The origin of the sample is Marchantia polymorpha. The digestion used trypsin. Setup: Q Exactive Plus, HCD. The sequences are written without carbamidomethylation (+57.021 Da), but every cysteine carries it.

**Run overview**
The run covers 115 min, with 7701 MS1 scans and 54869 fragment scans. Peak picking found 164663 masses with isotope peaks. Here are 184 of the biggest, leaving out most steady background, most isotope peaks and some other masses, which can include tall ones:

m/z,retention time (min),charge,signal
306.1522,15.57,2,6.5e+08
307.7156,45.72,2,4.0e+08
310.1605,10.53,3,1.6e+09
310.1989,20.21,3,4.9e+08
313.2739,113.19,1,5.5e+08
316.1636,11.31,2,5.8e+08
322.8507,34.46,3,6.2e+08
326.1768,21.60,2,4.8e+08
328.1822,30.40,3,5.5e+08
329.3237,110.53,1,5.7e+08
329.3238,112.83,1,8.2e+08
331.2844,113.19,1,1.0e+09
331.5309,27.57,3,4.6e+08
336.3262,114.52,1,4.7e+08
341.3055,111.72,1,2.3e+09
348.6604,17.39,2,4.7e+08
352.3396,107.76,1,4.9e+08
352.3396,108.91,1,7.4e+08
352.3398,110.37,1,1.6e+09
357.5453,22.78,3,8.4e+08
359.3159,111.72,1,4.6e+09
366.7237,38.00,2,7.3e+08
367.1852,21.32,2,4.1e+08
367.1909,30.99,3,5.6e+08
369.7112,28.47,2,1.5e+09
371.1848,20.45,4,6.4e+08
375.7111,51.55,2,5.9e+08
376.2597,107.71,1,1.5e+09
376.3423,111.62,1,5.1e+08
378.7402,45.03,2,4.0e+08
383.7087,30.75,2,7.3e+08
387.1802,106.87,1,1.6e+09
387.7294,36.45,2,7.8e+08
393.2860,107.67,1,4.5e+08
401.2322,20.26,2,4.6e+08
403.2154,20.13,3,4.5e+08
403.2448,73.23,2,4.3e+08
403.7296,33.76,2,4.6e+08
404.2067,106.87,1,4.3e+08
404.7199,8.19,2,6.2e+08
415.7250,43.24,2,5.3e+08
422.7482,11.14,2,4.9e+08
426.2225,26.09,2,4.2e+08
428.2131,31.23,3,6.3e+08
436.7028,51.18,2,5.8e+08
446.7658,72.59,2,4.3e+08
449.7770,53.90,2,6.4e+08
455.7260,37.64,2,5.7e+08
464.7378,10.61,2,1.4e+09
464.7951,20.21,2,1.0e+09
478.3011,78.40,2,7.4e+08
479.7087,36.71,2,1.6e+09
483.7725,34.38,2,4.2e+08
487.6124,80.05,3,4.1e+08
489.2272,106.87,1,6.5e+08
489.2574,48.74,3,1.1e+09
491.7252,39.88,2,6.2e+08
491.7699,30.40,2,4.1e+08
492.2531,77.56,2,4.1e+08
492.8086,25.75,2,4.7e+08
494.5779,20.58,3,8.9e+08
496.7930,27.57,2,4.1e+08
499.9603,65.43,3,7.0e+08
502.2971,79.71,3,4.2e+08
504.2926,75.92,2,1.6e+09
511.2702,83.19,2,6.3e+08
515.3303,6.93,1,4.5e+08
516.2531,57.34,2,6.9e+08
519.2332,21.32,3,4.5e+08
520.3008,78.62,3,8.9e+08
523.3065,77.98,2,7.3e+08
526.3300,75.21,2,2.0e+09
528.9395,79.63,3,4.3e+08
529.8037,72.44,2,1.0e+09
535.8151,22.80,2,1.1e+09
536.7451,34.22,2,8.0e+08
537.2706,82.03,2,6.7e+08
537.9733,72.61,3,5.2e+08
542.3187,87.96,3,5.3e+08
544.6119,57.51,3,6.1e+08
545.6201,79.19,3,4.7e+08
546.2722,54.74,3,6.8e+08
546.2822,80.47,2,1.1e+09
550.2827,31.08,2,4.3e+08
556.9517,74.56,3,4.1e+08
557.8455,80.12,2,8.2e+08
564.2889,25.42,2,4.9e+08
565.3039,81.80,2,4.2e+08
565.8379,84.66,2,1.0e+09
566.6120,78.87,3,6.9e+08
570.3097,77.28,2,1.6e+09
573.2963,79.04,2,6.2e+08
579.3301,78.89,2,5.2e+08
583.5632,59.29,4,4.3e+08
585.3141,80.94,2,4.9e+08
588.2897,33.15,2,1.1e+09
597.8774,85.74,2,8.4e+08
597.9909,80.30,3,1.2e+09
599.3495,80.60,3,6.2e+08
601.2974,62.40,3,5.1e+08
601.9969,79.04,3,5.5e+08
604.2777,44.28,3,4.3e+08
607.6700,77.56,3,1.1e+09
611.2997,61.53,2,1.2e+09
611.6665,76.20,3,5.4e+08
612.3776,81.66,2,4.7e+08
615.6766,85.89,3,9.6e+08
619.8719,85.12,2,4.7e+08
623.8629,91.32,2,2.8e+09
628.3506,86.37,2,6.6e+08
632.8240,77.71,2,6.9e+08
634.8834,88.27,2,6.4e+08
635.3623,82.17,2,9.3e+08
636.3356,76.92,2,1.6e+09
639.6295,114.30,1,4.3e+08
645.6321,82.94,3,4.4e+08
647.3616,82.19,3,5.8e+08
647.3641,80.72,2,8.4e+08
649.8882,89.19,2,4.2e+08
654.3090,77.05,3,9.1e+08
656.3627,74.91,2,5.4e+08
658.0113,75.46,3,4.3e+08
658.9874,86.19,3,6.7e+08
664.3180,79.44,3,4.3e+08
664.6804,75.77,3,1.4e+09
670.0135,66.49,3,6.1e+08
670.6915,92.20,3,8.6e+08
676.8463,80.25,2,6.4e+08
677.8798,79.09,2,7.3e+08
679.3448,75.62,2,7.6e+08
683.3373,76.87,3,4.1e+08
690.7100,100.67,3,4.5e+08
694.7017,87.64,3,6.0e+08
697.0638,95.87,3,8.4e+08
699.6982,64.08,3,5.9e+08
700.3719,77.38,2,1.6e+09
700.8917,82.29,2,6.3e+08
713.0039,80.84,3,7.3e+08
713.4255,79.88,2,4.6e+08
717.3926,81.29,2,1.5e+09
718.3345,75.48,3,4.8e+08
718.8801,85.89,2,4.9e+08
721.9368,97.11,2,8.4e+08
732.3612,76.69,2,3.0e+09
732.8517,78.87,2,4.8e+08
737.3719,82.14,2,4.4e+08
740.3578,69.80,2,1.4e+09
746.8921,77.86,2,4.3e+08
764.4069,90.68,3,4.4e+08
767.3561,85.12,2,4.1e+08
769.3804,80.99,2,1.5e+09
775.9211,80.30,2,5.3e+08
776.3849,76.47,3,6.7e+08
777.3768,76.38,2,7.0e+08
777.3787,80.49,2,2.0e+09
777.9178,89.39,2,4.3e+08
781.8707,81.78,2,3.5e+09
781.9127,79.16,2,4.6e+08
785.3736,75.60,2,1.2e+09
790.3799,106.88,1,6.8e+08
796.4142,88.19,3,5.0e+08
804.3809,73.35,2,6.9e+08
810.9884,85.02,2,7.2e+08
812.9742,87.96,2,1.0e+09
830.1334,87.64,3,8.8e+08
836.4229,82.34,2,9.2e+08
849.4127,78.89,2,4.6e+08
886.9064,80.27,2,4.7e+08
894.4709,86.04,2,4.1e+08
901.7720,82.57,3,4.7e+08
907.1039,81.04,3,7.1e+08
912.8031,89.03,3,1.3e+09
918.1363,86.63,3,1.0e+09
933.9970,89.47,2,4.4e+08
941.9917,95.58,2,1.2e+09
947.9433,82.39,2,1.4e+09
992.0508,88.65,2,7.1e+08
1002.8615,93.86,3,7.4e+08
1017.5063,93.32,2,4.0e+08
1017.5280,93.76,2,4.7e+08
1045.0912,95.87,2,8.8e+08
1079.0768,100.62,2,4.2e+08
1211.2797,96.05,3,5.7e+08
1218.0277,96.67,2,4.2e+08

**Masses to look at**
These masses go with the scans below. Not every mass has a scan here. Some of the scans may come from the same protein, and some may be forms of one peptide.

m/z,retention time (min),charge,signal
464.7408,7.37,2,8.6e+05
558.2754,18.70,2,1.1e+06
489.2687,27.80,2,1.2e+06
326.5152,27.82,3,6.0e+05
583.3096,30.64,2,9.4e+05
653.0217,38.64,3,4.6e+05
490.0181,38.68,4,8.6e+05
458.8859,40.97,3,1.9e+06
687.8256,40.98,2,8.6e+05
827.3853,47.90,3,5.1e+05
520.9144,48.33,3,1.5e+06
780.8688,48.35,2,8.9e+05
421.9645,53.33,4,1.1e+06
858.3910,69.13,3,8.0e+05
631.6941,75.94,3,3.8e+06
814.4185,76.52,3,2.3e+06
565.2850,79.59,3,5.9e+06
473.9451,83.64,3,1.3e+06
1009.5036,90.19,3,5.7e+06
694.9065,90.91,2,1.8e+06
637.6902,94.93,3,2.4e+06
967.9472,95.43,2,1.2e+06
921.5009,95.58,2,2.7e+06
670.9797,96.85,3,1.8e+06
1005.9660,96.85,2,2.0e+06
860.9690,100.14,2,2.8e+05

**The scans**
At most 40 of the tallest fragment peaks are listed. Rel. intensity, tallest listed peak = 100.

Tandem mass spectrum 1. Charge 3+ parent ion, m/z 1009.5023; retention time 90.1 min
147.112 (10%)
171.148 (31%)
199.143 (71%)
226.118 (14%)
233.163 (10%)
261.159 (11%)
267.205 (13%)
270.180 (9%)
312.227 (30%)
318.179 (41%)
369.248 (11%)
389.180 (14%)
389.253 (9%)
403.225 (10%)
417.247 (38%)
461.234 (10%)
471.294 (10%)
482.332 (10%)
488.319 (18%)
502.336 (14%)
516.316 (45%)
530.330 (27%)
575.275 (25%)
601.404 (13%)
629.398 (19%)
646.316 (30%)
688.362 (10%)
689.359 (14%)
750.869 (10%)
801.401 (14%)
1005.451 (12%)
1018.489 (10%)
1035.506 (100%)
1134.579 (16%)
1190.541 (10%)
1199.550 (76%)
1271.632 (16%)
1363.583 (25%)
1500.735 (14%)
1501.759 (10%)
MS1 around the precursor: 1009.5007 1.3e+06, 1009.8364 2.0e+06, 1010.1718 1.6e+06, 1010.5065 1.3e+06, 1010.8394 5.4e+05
Ions assigned: no assignments
Possible peptides: no confident match

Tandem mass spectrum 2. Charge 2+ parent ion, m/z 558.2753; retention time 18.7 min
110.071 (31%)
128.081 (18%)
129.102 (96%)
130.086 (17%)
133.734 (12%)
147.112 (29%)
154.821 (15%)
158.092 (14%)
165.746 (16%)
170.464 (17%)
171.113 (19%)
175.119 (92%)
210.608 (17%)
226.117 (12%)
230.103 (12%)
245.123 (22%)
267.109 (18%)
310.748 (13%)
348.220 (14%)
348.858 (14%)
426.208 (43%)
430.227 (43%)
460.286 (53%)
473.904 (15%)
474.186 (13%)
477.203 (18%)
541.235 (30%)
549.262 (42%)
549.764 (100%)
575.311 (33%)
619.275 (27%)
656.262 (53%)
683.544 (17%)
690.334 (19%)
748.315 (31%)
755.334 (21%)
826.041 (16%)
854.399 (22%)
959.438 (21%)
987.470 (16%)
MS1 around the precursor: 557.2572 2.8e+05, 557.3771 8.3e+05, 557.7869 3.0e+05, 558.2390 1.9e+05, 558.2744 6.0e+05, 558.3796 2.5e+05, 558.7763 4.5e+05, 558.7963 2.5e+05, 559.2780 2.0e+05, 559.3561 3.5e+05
Ions assigned: 175.119 -> y(1) +R, 460.286 -> y(4) +VVS, 575.311 -> y(5) +D, 690.334 -> y(6) +D, 959.438 -> y(9) +GPD, 426.208 -> b(4), 541.235 -> b(5) +D, 656.262 -> b(6) +D, 755.334 -> b(7) +V, 854.399 -> b(8) +V, 158.092 -> y(1)-NH3, 245.123 -> y(2)-NH3, 549.764 -> p-NH3^2
Possible peptides:
1) RGPDDDVVSR - 0.99

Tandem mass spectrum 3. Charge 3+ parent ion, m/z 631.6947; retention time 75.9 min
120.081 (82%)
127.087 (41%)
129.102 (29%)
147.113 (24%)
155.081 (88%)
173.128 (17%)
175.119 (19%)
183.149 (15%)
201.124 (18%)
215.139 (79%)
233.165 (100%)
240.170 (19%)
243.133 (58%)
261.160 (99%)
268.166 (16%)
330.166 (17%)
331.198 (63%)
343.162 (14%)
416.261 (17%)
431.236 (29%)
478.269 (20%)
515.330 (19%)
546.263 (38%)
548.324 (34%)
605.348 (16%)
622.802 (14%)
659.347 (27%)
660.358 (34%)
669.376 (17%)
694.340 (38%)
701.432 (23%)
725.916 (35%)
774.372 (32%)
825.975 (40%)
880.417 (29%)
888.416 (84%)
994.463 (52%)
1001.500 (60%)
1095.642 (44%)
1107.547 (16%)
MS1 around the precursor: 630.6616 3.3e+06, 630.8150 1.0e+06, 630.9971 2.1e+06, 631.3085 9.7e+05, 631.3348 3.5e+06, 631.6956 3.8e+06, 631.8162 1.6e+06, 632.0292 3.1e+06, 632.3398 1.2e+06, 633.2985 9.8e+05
Ions assigned: 147.113 -> y(1) +K, 660.358 -> y(6), 1095.642 -> y(10), 548.324 -> y(10)^2, 605.348 -> y(11)^2 +N, 669.376 -> y(12)^2 +Q, 725.916 -> y(13)^2 +L, 825.975 -> y(15)^2 +SL, 243.133 -> b(2) +LE, 330.166 -> b(3) +S, 129.102 -> y(1)-H2O, 215.139 -> a(2)
Possible peptides:
1) LESLLQNPPIKPSISEK - 0.99
Probably co-isolated: GPINWSEFPSK, 2+, precursor 631.32. Ions: 155.081 -> b(2), 268.166 -> b(3), 331.198 -> y(3), 478.269 -> y(4), 694.340 -> y(6), 880.417 -> y(7), 994.463 -> y(8), 1107.547 -> y(9)

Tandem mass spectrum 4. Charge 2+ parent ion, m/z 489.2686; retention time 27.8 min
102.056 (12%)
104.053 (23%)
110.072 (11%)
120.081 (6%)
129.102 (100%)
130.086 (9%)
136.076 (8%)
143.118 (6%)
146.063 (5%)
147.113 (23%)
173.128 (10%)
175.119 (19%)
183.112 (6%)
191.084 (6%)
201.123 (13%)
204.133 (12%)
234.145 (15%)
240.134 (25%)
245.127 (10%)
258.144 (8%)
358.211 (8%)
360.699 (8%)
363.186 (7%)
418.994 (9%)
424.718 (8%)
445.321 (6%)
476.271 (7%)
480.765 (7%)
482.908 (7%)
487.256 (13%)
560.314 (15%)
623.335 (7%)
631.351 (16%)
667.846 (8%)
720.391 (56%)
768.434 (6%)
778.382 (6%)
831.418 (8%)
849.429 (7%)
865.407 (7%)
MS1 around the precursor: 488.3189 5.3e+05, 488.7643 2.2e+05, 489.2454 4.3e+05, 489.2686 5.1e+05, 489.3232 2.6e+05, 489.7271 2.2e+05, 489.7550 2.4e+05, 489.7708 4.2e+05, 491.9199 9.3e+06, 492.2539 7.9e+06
Ions assigned: 147.113 -> y(1) +K, 234.145 -> y(2) +S, 363.186 -> y(3) +E, 476.271 -> y(4) +L, 623.335 -> y(5) +F, 720.391 -> y(6) +P, 360.699 -> y(6)^2, 849.429 -> y(7) +E, 258.144 -> b(2) +KE, 831.418 -> b(7), 129.102 -> y(1)-H2O, 130.086 -> y(1)-NH3, 240.134 -> b(2)-H2O, 358.211 -> int PFL, 487.256 -> int EPFL, 102.056 -> immonium E, 120.081 -> immonium F
Possible peptides:
1) KEPFLESK - 0.99

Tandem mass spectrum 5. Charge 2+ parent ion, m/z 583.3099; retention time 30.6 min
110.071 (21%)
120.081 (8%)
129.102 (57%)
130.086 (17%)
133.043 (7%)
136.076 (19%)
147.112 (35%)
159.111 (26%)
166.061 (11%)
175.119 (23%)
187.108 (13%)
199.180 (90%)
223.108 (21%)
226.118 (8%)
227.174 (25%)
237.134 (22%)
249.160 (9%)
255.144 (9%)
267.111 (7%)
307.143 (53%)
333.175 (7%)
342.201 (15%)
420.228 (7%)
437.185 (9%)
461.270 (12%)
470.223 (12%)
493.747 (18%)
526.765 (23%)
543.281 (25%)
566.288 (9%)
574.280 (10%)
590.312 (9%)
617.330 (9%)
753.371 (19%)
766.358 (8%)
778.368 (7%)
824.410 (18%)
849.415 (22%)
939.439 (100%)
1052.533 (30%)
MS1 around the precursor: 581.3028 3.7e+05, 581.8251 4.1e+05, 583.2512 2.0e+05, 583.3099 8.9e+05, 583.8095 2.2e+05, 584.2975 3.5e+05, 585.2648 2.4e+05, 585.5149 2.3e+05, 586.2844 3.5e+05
Ions assigned: 147.112 -> y(1) +K, 333.175 -> y(3) +GE, 461.270 -> y(4) +K, 590.312 -> y(5) +E, 753.371 -> y(6) +Y, 824.410 -> y(7) +A, 939.439 -> y(8) +D, 470.223 -> y(8)^2, 526.765 -> y(9)^2 +L, 227.174 -> b(2) +IL, 342.201 -> b(3) +D, 129.102 -> y(1)-H2O, 130.086 -> y(1)-NH3, 199.180 -> a(2), 136.076 -> immonium Y
Possible peptides:
1) ILDAYEKGEK - 0.99

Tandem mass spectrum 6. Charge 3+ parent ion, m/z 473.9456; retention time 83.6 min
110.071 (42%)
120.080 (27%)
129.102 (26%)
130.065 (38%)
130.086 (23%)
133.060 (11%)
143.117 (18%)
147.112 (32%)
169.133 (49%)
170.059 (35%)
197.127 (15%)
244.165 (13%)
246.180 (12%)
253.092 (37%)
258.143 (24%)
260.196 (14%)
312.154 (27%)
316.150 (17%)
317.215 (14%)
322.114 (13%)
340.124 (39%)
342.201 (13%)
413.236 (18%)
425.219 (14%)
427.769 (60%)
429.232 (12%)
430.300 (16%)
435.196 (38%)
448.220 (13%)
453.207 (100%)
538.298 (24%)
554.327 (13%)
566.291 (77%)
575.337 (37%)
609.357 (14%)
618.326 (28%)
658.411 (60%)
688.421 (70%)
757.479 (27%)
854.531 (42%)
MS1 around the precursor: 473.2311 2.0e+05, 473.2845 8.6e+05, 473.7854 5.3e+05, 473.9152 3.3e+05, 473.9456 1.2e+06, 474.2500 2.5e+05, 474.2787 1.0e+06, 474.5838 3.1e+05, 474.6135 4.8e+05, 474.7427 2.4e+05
Ions assigned: 147.112 -> y(1) +K, 246.180 -> y(2) +V, 317.215 -> y(3) +A, 430.300 -> y(4) +I, 658.411 -> y(6) +DI, 757.479 -> y(7) +V, 854.531 -> y(8) +P, 427.769 -> y(8)^2, 253.092 -> b(2) +HD, 340.124 -> b(3) +S, 453.207 -> b(4) +L, 566.291 -> b(5) +I, 129.102 -> y(1)-H2O, 130.086 -> y(1)-NH3, 322.114 -> b(3)-H2O, 435.196 -> b(4)-H2O, 538.298 -> a(5), 169.133 -> int PV-CO, 197.127 -> int PV, 312.154 -> int PVD, 316.150 -> int DSL, 342.201 -> int DII, 413.236 -> int DIIA, 429.232 -> int DSLI, 609.357 -> int PVDIIA, 110.071 -> immonium H
Possible peptides:
1) HDSLIPVDIIAVK - 0.99

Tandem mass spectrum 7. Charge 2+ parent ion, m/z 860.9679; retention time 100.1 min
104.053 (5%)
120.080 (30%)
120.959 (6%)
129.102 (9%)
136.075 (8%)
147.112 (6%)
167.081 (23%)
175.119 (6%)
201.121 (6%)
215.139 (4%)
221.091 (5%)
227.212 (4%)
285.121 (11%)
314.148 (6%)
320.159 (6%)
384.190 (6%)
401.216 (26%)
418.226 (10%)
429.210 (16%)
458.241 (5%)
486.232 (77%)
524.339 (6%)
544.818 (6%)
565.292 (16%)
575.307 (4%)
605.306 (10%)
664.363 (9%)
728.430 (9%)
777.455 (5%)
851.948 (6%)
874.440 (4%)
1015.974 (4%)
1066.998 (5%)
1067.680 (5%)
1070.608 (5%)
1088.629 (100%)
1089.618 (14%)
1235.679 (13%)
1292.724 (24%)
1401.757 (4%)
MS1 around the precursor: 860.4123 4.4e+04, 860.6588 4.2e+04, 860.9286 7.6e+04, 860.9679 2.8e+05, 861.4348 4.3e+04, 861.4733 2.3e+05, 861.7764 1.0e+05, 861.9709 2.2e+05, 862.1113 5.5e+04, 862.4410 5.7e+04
Ions assigned: no assignments
Possible peptides: no reliable match

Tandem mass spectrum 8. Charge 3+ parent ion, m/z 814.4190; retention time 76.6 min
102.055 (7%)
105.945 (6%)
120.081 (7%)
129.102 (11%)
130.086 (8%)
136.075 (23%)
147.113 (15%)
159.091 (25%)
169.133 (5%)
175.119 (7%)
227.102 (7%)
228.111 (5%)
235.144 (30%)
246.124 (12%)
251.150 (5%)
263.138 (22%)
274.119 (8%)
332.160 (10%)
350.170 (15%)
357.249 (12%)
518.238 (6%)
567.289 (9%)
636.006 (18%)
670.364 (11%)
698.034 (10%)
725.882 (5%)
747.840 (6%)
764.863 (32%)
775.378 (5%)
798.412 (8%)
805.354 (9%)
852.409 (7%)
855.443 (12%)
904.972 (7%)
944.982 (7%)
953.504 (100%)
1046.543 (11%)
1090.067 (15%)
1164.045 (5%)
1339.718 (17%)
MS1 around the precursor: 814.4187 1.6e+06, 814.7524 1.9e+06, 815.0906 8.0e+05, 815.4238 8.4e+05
Ions assigned: 147.113 -> y(1) +K, 357.249 -> y(3) +PI, 1339.718 -> y(12), 670.364 -> y(12)^2, 855.443 -> y(15)^2 +NQQ, 904.972 -> y(16)^2 +V, 953.504 -> y(17)^2 +P, 1046.543 -> y(18)^2 +W, 698.034 -> y(18)^3, 1090.067 -> y(19)^2 +S, 263.138 -> b(2) +VY, 350.170 -> b(3) +S, 129.102 -> y(1)-H2O, 130.086 -> y(1)-NH3, 725.882 -> y(13)-NH3^2, 944.982 -> y(17)-NH3^2, 332.160 -> b(3)-H2O, 518.238 -> b(4)-H2O, 235.144 -> a(2), 246.124 -> int SW-CO, 274.119 -> int SW, 567.289 -> int PVNQQ, 136.075 -> immonium Y, 159.091 -> immonium W
Possible peptides:
1) VYSWPVNQQPSDDRPTITPIK - 0.90

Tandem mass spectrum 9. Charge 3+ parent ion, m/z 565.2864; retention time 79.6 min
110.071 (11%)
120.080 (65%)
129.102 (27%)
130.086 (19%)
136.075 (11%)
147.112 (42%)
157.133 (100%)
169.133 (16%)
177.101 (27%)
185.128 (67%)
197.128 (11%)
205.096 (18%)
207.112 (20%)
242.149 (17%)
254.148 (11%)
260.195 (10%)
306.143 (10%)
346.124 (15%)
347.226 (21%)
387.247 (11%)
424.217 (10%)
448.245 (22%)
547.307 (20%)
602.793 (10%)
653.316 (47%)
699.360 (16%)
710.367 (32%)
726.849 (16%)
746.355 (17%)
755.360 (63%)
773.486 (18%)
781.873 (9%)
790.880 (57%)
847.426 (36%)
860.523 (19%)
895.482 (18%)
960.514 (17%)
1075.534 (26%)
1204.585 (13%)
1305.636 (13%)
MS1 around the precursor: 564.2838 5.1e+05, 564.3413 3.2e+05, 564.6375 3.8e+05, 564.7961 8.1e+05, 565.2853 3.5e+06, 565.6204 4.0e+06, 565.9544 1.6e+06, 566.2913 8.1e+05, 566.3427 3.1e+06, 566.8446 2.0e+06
Ions assigned: 147.112 -> y(1) +K, 260.195 -> y(2) +L, 347.226 -> y(3) +S, 547.307 -> y(5) +AE, 710.367 -> y(6) +Y, 424.217 -> y(7)^2 +H, 960.514 -> y(8) +L, 1075.534 -> y(9) +D, 1204.585 -> y(10) +E, 602.793 -> y(10)^2, 1305.636 -> y(11) +T, 653.316 -> y(11)^2, 726.849 -> y(12)^2 +F, 755.360 -> y(13)^2 +G, 790.880 -> y(14)^2 +A, 185.128 -> b(2) +IA, 242.149 -> b(3) +G, 129.102 -> y(1)-H2O, 130.086 -> y(1)-NH3, 746.355 -> y(13)-H2O^2, 781.873 -> y(14)-H2O^2, 157.133 -> a(2), 847.426 -> p^2, 177.101 -> int GF-CO, 205.096 -> int GF, 306.143 -> int GFT, 346.124 -> int TED, 110.071 -> immonium H, 120.080 -> immonium F, 136.075 -> immonium Y
Possible peptides:
1) IAGFTEDLHYAESLK - 0.99

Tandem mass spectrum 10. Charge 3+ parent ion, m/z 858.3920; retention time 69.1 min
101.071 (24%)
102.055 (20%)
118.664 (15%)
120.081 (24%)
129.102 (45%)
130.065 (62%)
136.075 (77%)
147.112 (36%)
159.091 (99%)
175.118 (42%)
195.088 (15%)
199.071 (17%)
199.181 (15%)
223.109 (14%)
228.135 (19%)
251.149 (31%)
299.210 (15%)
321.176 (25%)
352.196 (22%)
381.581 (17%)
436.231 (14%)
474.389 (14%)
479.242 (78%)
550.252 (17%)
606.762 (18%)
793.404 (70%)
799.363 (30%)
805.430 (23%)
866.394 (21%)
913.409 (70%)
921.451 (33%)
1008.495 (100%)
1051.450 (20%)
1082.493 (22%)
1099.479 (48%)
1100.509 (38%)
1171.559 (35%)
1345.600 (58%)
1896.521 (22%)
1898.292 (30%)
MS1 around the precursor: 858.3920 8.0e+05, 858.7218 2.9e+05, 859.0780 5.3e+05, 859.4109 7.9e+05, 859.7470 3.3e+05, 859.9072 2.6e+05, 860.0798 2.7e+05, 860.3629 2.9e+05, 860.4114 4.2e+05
Ions assigned: 147.112 -> y(1) +K, 321.176 -> y(3) +SS, 479.242 -> y(5) +SA, 793.404 -> y(8) +SNI, 921.451 -> y(9) +Q, 1008.495 -> y(10) +S, 1171.559 -> y(11) +Y, 1345.600 -> y(13) +SS, 251.149 -> b(2) +IH, 352.196 -> b(3) +T, 799.363 -> b(7), 913.409 -> b(8) +N, 1099.479 -> b(9) +W, 550.252 -> b(9)^2, 129.102 -> y(1)-H2O, 1082.493 -> b(19)-H2O^2, 228.135 -> int NI, 101.071 -> immonium Q, 102.055 -> immonium E, 120.081 -> immonium F, 136.075 -> immonium Y, 159.091 -> immonium W
Possible peptides:
1) IHTFDGQNWESSYSQSNISASSK - 0.99

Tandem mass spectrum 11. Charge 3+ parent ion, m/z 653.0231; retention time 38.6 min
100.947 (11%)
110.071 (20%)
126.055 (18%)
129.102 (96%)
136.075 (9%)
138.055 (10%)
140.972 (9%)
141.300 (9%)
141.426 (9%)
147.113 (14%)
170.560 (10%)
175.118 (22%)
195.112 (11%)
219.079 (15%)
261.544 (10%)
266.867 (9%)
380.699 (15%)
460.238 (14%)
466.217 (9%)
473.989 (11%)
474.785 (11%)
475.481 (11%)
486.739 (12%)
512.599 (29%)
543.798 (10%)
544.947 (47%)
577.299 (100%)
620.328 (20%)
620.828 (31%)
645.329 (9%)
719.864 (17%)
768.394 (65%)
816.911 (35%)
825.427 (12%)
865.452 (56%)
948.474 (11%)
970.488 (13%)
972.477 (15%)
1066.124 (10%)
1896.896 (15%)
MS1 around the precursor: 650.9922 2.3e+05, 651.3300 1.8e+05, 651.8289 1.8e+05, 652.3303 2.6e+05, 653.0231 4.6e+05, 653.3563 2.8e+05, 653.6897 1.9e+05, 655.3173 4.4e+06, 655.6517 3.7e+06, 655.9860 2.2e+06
Ions assigned: 147.113 -> y(1) +K, 380.699 -> y(7)^2, 972.477 -> y(9) +PD, 486.739 -> y(9)^2, 719.864 -> y(14)^2, 768.394 -> y(15)^2 +P, 816.911 -> y(16)^2 +P, 544.947 -> y(16)^3, 865.452 -> y(17)^2 +P, 577.299 -> y(17)^3, 129.102 -> y(1)-H2O
Possible peptides:
1) VKPPPPGAQLPDDRGPSTK - 0.90

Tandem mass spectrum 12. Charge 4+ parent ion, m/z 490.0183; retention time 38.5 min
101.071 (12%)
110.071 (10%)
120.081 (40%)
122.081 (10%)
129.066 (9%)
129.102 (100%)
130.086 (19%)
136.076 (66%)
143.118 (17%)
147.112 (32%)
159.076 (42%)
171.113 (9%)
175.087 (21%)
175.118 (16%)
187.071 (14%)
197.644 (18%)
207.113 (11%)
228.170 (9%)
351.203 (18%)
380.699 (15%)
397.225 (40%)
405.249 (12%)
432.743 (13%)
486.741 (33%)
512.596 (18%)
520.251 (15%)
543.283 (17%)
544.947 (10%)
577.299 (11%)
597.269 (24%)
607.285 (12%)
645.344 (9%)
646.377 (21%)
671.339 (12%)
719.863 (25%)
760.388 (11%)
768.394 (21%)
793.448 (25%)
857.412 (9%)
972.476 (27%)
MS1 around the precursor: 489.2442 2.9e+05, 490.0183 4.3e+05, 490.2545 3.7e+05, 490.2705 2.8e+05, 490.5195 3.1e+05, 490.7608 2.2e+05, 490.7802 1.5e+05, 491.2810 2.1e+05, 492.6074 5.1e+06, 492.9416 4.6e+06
The same neutral mass as scan 11, at another charge and at about the same time. Shared peaks include scan 11's y(1), y(7)^2, y(9), y(9)^2, y(14)^2, y(15)^2, y(16)^3 and y(17)^3.
Ions assigned: 147.112 -> y(1) +K, 760.388 -> y(7), 380.699 -> y(7)^2, 972.476 -> y(9) +PD, 486.741 -> y(9)^2, 543.283 -> y(10)^2 +L, 671.339 -> y(13)^2 +GAQ, 719.863 -> y(14)^2 +P, 768.394 -> y(15)^2 +P, 512.596 -> y(15)^3, 544.947 -> y(16)^3 +P, 577.299 -> y(17)^3 +P, 228.170 -> b(2) +VK, 129.102 -> y(1)-H2O, 130.086 -> y(1)-NH3, 857.412 -> y(8)-H2O, 405.249 -> b(4)-NH3, 101.071 -> immonium Q
Possible peptides:
1) VKPPPPGAQLPDDRGPSTK - 0.99

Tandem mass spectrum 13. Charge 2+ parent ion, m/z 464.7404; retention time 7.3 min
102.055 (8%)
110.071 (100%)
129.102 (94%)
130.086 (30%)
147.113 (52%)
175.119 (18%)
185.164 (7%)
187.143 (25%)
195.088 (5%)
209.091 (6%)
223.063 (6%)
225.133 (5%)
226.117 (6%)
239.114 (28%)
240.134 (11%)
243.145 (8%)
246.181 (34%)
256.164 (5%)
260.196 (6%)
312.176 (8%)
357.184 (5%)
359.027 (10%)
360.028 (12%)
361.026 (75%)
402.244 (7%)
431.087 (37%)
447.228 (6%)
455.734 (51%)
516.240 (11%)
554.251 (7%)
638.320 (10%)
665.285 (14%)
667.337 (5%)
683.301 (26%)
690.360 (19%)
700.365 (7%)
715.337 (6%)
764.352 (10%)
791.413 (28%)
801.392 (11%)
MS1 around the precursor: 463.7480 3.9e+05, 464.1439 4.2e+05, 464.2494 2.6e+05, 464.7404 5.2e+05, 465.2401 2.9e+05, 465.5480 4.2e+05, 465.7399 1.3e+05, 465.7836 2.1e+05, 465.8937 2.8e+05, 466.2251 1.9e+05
Ions assigned: 147.113 -> y(1) +K, 246.181 -> y(2) +V, 690.360 -> y(6), 791.413 -> y(7) +T, 239.114 -> b(2) +HT, 554.251 -> b(5) +SVE, 683.301 -> b(6) +E, 129.102 -> y(1)-H2O, 130.086 -> y(1)-NH3, 665.285 -> b(6)-H2O, 764.352 -> b(7)-H2O, 455.734 -> p-H2O^2, 102.055 -> immonium E, 110.071 -> immonium H
Possible peptides:
1) HTSVEEVK - 0.99

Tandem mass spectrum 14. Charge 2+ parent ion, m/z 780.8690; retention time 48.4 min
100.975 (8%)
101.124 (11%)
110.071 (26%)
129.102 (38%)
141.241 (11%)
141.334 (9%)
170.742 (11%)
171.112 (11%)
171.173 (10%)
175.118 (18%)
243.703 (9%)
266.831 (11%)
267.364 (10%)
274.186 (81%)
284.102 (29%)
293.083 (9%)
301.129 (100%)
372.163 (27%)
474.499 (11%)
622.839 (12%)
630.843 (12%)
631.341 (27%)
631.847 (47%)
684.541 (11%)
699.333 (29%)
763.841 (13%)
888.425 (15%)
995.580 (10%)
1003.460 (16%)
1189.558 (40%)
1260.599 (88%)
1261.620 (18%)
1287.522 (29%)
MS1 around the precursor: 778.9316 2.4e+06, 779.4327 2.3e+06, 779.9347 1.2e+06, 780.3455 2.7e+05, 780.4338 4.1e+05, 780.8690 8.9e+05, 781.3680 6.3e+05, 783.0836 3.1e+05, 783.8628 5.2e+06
Ions assigned: 175.118 -> y(1) +R, 274.186 -> y(2) +V, 631.341 -> y(5) +EID, 888.425 -> y(7) +QE, 1003.460 -> y(8) +D, 1189.558 -> y(10) +SV, 1260.599 -> y(11) +A, 699.333 -> y(12)^2 +H, 301.129 -> b(2) +YH, 372.163 -> b(3) +A, 1287.522 -> b(11), 110.071 -> immonium H
Possible peptides:
1) YHASVDQEEIDVR - 0.99

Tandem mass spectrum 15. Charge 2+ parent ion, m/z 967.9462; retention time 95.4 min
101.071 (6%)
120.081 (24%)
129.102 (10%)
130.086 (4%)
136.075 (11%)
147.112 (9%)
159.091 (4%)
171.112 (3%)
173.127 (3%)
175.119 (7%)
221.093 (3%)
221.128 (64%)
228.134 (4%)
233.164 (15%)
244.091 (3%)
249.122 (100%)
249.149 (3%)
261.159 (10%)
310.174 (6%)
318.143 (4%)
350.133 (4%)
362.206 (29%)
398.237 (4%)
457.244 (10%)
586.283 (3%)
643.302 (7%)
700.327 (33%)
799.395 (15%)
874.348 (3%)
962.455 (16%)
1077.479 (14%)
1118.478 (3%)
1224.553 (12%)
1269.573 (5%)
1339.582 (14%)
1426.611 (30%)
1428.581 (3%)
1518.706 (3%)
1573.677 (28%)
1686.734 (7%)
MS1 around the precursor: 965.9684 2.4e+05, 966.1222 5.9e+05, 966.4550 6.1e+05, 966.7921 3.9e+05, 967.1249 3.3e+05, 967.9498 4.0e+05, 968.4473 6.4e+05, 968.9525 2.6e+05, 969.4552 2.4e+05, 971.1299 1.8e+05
Ions assigned: 147.112 -> y(1) +K, 310.174 -> y(2) +Y, 457.244 -> y(3) +F, 586.283 -> y(4) +E, 643.302 -> y(5) +G, 700.327 -> y(6) +G, 799.395 -> y(7) +V, 962.455 -> y(8) +Y, 1077.479 -> y(9) +D, 1224.553 -> y(10) +F, 1339.582 -> y(11) +D, 1426.611 -> y(12) +S, 1573.677 -> y(13) +F, 249.122 -> b(2) +TF, 362.206 -> b(3) +I, 129.102 -> y(1)-H2O, 130.086 -> y(1)-NH3, 1118.478 -> b(9)-H2O, 221.128 -> a(2), 233.164 -> int FI-CO, 244.091 -> int GGE, 261.159 -> int FI, 350.133 -> int FSD, 120.081 -> immonium F, 136.075 -> immonium Y
Possible peptides:
1) TFIFSDFDYVGGEFYK - 0.99

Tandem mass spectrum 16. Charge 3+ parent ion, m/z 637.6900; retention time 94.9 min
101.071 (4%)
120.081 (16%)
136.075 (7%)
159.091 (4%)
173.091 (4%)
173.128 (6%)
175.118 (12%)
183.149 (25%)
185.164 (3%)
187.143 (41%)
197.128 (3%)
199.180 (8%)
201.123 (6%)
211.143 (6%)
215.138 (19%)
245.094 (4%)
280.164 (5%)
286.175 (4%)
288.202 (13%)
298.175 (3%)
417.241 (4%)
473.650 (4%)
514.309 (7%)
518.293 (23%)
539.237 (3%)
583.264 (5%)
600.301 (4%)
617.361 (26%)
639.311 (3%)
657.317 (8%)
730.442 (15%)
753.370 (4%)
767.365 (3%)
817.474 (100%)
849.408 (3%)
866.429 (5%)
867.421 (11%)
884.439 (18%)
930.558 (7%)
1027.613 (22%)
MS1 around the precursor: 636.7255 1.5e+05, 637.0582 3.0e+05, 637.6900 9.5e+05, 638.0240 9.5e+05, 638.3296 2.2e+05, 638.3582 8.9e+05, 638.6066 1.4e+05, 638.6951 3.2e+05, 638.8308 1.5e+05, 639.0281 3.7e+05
Ions assigned: no assignments
Possible peptides: no peptide assigned

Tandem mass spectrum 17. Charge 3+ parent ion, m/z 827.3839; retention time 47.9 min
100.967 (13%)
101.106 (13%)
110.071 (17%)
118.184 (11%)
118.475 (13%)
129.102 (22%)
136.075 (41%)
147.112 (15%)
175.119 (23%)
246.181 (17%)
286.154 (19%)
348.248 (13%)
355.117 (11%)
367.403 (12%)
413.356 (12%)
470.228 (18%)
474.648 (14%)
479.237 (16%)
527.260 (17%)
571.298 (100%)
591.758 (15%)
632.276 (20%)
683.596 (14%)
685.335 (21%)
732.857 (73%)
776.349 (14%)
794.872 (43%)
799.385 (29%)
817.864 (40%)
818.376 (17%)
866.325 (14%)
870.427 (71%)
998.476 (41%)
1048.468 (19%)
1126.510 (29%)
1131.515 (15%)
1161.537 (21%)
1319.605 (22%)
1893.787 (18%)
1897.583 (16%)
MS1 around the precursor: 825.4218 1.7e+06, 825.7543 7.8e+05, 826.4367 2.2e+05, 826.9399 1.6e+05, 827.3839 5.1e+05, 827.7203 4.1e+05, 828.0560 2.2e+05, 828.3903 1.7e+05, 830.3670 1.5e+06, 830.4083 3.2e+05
Ions assigned: 175.119 -> y(1) +R, 571.298 -> y(5), 286.154 -> y(5)^2, 685.335 -> y(6) +N, 799.385 -> y(7) +N, 998.476 -> y(9) +QA, 1161.537 -> y(10) +Y, 870.427 -> b(8), 479.237 -> b(9)^2 +S, 1131.515 -> b(11) +SS, 1319.605 -> b(13) +ST, 470.228 -> b(9)-H2O^2, 136.075 -> immonium Y
Possible peptides:
1) RPSTGEIESSSSTYQANNPPMAR - 0.90

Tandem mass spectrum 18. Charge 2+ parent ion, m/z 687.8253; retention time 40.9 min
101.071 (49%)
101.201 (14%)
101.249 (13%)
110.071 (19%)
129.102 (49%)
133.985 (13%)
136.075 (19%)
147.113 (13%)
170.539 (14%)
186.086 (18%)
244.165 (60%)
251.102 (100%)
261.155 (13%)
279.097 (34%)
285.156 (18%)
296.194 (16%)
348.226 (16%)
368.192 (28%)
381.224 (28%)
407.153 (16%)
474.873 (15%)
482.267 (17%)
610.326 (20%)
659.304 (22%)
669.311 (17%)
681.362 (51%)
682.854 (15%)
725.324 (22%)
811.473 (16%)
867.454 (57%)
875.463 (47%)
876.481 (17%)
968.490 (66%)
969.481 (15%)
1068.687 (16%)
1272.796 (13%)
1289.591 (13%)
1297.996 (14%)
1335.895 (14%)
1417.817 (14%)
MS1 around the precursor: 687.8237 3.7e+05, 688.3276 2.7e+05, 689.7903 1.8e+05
Ions assigned: 147.113 -> y(1) +K, 244.165 -> y(2) +P, 381.224 -> y(3) +H, 482.267 -> y(4) +T, 610.326 -> y(5) +Q, 681.362 -> y(6) +A, 867.454 -> y(7) +W, 968.490 -> y(8) +T, 279.097 -> b(2) +DY, 407.153 -> b(3) +Q, 129.102 -> y(1)-H2O, 251.102 -> a(2), 101.071 -> immonium Q, 110.071 -> immonium H, 136.075 -> immonium Y
Possible peptides:
1) DYQTWAQTHPK - 0.99

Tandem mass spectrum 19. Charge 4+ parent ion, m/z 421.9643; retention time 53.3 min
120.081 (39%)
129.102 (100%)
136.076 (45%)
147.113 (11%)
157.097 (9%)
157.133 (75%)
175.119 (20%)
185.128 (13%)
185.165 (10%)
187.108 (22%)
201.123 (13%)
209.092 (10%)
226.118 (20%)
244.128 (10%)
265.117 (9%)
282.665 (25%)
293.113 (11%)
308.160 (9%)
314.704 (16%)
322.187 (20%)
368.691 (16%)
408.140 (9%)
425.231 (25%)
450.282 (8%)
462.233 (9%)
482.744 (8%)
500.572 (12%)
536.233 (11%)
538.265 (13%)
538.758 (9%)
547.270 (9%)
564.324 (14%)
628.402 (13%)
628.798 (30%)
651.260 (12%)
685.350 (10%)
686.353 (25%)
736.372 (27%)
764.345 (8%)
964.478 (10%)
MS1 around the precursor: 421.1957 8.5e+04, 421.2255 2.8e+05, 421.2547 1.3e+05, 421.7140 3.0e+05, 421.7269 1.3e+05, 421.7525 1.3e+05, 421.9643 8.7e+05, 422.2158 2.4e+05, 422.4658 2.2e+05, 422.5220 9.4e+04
Ions assigned: 175.119 -> y(1) +R, 322.187 -> y(2) +F, 450.282 -> y(3) +K, 564.324 -> y(4) +N, 282.665 -> y(4)^2, 736.372 -> y(6) +GD, 368.691 -> y(6)^2, 425.231 -> y(7)^2 +L, 964.478 -> y(8) +D, 482.744 -> y(8)^2, 547.270 -> y(9)^2 +E, 628.798 -> y(10)^2 +Y, 462.233 -> y(11)^3 +K, 500.572 -> y(12)^3 +D, 538.265 -> y(13)^3 +L, 185.128 -> b(2) +AL, 538.758 -> y(9)-NH3^2, 157.133 -> a(2), 244.128 -> int DK, 265.117 -> int YE-CO, 293.113 -> int YE, 408.140 -> int YED, 536.233 -> int DKYE, 120.081 -> immonium F, 136.076 -> immonium Y
Possible peptides:
1) ALDKYEDLGDNKFR isolated at M+1 - 0.99

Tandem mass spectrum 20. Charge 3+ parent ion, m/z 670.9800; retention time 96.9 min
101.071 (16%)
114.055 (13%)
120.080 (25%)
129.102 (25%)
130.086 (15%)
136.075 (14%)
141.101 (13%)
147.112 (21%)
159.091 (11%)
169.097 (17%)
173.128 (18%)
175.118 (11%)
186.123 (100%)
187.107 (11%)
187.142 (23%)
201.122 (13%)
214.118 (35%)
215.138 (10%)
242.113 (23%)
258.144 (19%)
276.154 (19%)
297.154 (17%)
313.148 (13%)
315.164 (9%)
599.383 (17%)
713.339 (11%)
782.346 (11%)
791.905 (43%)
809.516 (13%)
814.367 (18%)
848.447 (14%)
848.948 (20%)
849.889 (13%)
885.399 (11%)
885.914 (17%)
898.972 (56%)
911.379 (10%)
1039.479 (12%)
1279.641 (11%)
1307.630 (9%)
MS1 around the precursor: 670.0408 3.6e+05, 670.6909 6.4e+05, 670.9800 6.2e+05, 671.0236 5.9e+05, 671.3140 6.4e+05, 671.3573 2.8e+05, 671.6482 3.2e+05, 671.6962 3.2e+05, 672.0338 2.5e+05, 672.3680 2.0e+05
Ions assigned: 175.118 -> y(1) +R, 782.346 -> y(6), 911.379 -> y(7) +E, 1039.479 -> y(8) +K, 713.339 -> y(11)^2 +SWL, 814.367 -> y(13)^2 +SD, 849.889 -> y(14)^2 +A, 885.399 -> y(15)^2 +A, 114.055 -> b(1) +[+42.0106]-A, 242.113 -> b(2) +Q, 313.148 -> b(3) +A, 214.118 -> a(2), 101.071 -> immonium Q, 120.080 -> immonium F, 159.091 -> immonium W
Possible peptides:
1) [+42.0106]-AQAASDSWLKEFEEAMR - 0.99

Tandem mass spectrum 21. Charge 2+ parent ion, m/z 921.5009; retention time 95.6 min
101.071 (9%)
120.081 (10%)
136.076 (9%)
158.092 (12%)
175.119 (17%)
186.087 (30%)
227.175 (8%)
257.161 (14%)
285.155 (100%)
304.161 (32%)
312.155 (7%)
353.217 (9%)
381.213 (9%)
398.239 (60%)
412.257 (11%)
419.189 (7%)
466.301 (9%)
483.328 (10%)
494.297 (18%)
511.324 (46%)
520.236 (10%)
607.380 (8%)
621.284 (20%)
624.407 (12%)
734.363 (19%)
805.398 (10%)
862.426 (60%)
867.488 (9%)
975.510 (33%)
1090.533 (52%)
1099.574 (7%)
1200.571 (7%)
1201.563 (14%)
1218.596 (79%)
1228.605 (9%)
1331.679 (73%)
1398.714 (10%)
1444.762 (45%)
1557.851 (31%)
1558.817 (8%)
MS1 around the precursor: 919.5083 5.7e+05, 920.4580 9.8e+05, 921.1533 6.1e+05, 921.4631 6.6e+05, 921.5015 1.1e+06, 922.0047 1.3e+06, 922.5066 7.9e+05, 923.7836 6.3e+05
Ions assigned: 175.119 -> y(1) +R, 304.161 -> y(2) +E, 419.189 -> y(3) +D, 520.236 -> y(4) +T, 621.284 -> y(5) +T, 734.363 -> y(6) +L, 805.398 -> y(7) +A, 862.426 -> y(8) +G, 975.510 -> y(9) +L, 1090.533 -> y(10) +D, 1218.596 -> y(11) +Q, 1331.679 -> y(12) +L, 1444.762 -> y(13) +L, 1557.851 -> y(14) +L, 186.087 -> b(2) +NA, 285.155 -> b(3) +V, 398.239 -> b(4) +L, 511.324 -> b(5) +L, 624.407 -> b(6) +L, 867.488 -> b(8) +QD, 1201.563 -> y(11)-NH3, 381.213 -> b(4)-NH3, 494.297 -> b(5)-NH3, 607.380 -> b(6)-NH3, 158.092 -> a(2), 257.161 -> a(3), 483.328 -> a(5), 227.175 -> int LL, 101.071 -> immonium Q
Possible peptides:
1) NAVLLLQDLGALTTDER - 0.99

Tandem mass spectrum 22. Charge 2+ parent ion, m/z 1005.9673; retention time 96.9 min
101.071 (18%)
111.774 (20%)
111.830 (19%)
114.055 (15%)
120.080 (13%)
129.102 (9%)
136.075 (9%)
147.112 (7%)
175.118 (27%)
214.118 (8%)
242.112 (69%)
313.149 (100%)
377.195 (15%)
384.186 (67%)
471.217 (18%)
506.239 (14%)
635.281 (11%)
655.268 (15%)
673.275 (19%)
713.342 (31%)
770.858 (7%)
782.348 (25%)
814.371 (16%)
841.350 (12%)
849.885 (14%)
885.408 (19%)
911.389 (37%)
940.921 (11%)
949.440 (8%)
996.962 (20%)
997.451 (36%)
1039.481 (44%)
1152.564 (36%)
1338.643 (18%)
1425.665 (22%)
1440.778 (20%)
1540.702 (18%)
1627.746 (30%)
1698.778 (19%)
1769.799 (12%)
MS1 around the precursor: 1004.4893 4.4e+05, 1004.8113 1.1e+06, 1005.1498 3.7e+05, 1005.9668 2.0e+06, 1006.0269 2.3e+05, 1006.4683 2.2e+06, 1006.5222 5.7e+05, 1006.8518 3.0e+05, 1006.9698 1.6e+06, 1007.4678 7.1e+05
The same neutral mass as scan 20, in a different charge state and at about the same time. Shared peaks include scan 20's y(1), y(6), y(7), y(8), y(11)^2, y(13)^2, y(14)^2 and y(15)^2.
Ions assigned: 175.118 -> y(1) +R, 377.195 -> y(3) +AM, 506.239 -> y(4) +E, 635.281 -> y(5) +E, 782.348 -> y(6) +F, 911.389 -> y(7) +E, 1039.481 -> y(8) +K, 1152.564 -> y(9) +L, 1338.643 -> y(10) +W, 1425.665 -> y(11) +S, 713.342 -> y(11)^2, 1540.702 -> y(12) +D, 770.858 -> y(12)^2, 1627.746 -> y(13) +S, 814.371 -> y(13)^2, 1698.778 -> y(14) +A, 849.885 -> y(14)^2, 1769.799 -> y(15) +A, 885.408 -> y(15)^2, 949.440 -> y(16)^2 +Q, 114.055 -> b(1) +[+42.0106]-A, 242.112 -> b(2) +Q, 313.149 -> b(3) +A, 384.186 -> b(4) +A, 471.217 -> b(5) +S, 673.275 -> b(7) +DS, 940.921 -> y(16)-NH3^2, 655.268 -> b(7)-H2O, 841.350 -> b(8)-H2O, 214.118 -> a(2), 996.962 -> p-H2O^2, 997.451 -> p-NH3^2, 101.071 -> immonium Q, 120.080 -> immonium F
Possible peptides:
1) [+42.0106]-AQAASDSWLKEFEEAMR - 0.99

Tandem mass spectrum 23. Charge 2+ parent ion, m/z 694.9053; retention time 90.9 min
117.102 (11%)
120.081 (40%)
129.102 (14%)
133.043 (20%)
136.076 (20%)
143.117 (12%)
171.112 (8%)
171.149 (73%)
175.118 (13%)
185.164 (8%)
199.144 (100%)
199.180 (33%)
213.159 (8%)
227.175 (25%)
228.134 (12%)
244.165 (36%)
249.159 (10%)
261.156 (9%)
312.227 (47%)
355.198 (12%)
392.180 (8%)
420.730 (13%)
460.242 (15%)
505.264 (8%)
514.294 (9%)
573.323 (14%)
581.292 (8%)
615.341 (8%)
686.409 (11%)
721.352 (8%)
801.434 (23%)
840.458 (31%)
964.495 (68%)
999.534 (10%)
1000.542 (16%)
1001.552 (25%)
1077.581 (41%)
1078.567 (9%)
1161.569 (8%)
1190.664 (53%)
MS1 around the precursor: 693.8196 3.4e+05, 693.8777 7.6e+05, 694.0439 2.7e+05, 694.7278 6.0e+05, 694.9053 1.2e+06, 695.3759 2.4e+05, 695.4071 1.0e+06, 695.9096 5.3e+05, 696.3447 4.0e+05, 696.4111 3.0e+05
Ions assigned: 244.165 -> y(2) +PK, 460.242 -> y(4) +SE, 573.323 -> y(5) +L, 686.409 -> y(6) +I, 801.434 -> y(7) +D, 964.495 -> y(8) +Y, 1077.581 -> y(9) +L, 1190.664 -> y(10) +L, 199.144 -> b(2) +VV, 312.227 -> b(3) +L, 129.102 -> y(1)-H2O, 355.198 -> y(3)-H2O, 171.149 -> a(2), 185.164 -> int VL-CO, 199.180 -> int LL-CO, 213.159 -> int VL, 227.175 -> int LL, 392.180 -> int LYD, 505.264 -> int LLYD, 136.076 -> immonium Y
Possible peptides:
1) VVLLYDILSEPK - 0.99

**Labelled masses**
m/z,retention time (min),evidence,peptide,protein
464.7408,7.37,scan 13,HTSVEEVK,ATP-dependent RNA helicase (A0A176WPU2)
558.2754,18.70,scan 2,RGPDDDVVSR,Mic1 domain-containing protein (A0AAF6ALF6)
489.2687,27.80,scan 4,KEPFLESK,ATP-dependent RNA helicase (A0A176WPU2)
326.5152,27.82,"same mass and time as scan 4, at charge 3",KEPFLESK,ATP-dependent RNA helicase (A0A176WPU2)
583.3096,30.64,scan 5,ILDAYEKGEK,"Tryptophan--tRNA ligase, cytoplasmic (A0A176VRN9)"
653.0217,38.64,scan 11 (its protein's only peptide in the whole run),VKPPPPGAQLPDDRGPSTK,Uncharacterized protein (A0AAF6BSX7) (rests on one peptide)
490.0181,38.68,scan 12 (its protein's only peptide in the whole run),VKPPPPGAQLPDDRGPSTK,Uncharacterized protein (A0AAF6BSX7) (rests on one peptide)
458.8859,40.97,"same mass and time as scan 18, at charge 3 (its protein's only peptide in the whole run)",DYQTWAQTHPK,Uncharacterized protein (A0A176W2F2) (rests on one peptide)
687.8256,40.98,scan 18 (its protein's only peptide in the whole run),DYQTWAQTHPK,Uncharacterized protein (A0A176W2F2) (rests on one peptide)
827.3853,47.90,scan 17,RPSTGEIESSSSTYQANNPPMAR,Mic1 domain-containing protein (A0AAF6ALF6)
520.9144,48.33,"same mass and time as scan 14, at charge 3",YHASVDQEEIDVR,RNA helicase (A0AAF6AWL2)
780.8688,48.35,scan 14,YHASVDQEEIDVR,RNA helicase (A0AAF6AWL2)
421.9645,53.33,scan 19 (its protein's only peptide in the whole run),ALDKYEDLGDNKFR isolated at M+1,Uncharacterized protein (A0A176W2F2) (rests on one peptide)
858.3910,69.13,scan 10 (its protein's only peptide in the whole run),IHTFDGQNWESSYSQSNISASSK,CENP-V/GFA domain-containing protein (A0AAF6BDS9) (rests on one peptide)
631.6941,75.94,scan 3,LESLLQNPPIKPSISEK,t-SNARE coiled-coil homology domain-containing protein (A0A176VNL5)
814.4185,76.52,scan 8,VYSWPVNQQPSDDRPTITPIK,Mic1 domain-containing protein (A0AAF6ALF6)
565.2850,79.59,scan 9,IAGFTEDLHYAESLK,DUF7906 domain-containing protein (A0AAF6B749)
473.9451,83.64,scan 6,HDSLIPVDIIAVK,DUF7906 domain-containing protein (A0AAF6B749)
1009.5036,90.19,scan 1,unlabelled,-
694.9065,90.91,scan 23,VVLLYDILSEPK,Mic1 domain-containing protein (A0AAF6ALF6)
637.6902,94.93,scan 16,unlabelled,-
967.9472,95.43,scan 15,TFIFSDFDYVGGEFYK,"Tryptophan--tRNA ligase, cytoplasmic (A0A176VRN9)"
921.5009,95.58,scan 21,NAVLLLQDLGALTTDER,RNA helicase (A0AAF6AWL2)
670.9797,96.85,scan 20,[+42.0106]-AQAASDSWLKEFEEAMR,t-SNARE coiled-coil homology domain-containing protein (A0A176VNL5)
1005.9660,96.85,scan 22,[+42.0106]-AQAASDSWLKEFEEAMR,t-SNARE coiled-coil homology domain-containing protein (A0A176VNL5)
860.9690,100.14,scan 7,unlabelled,-

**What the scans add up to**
- Scans 2, 8, 17 and 23: 4 peptides of Mic1 domain-containing protein (Mp_1g04400, A0AAF6ALF6). These scans cover residues 59-79, 321-332, 513-522 and 596-618 of its 836 residues.
- Scans 3, 20 and 22: 2 peptides of t-SNARE coiled-coil homology domain-containing protein (AXG93_4382s1140, A0A176VNL5). These scans cover residues 2-18 and 61-77 of its 275 residues.
- Scans 4 and 13: 2 peptides of ATP-dependent RNA helicase (AXG93_1247s1070, A0A176WPU2). These scans cover residues 304-311 and 418-425 of its 665 residues.
- Scans 5 and 15: 2 peptides of Tryptophan--tRNA ligase, cytoplasmic (AXG93_333s1200, A0A176VRN9). These scans cover residues 97-106 and 183-198 of its 420 residues.
- Scans 6 and 9: 2 peptides of DUF7906 domain-containing protein (Mp_4g06720, A0AAF6B749). These scans cover residues 627-639 and 897-911 of its 978 residues.
- Scans 14 and 21: 2 peptides of RNA helicase (Mp_3g02150, A0AAF6AWL2). These scans cover residues 546-558 and 764-780 of its 1257 residues.
- Scans 18 and 19: 2 peptides of Uncharacterized protein (AXG93_473s1090, A0A176W2F2). These scans cover residues 127-140 and 260-270 of its 281 residues.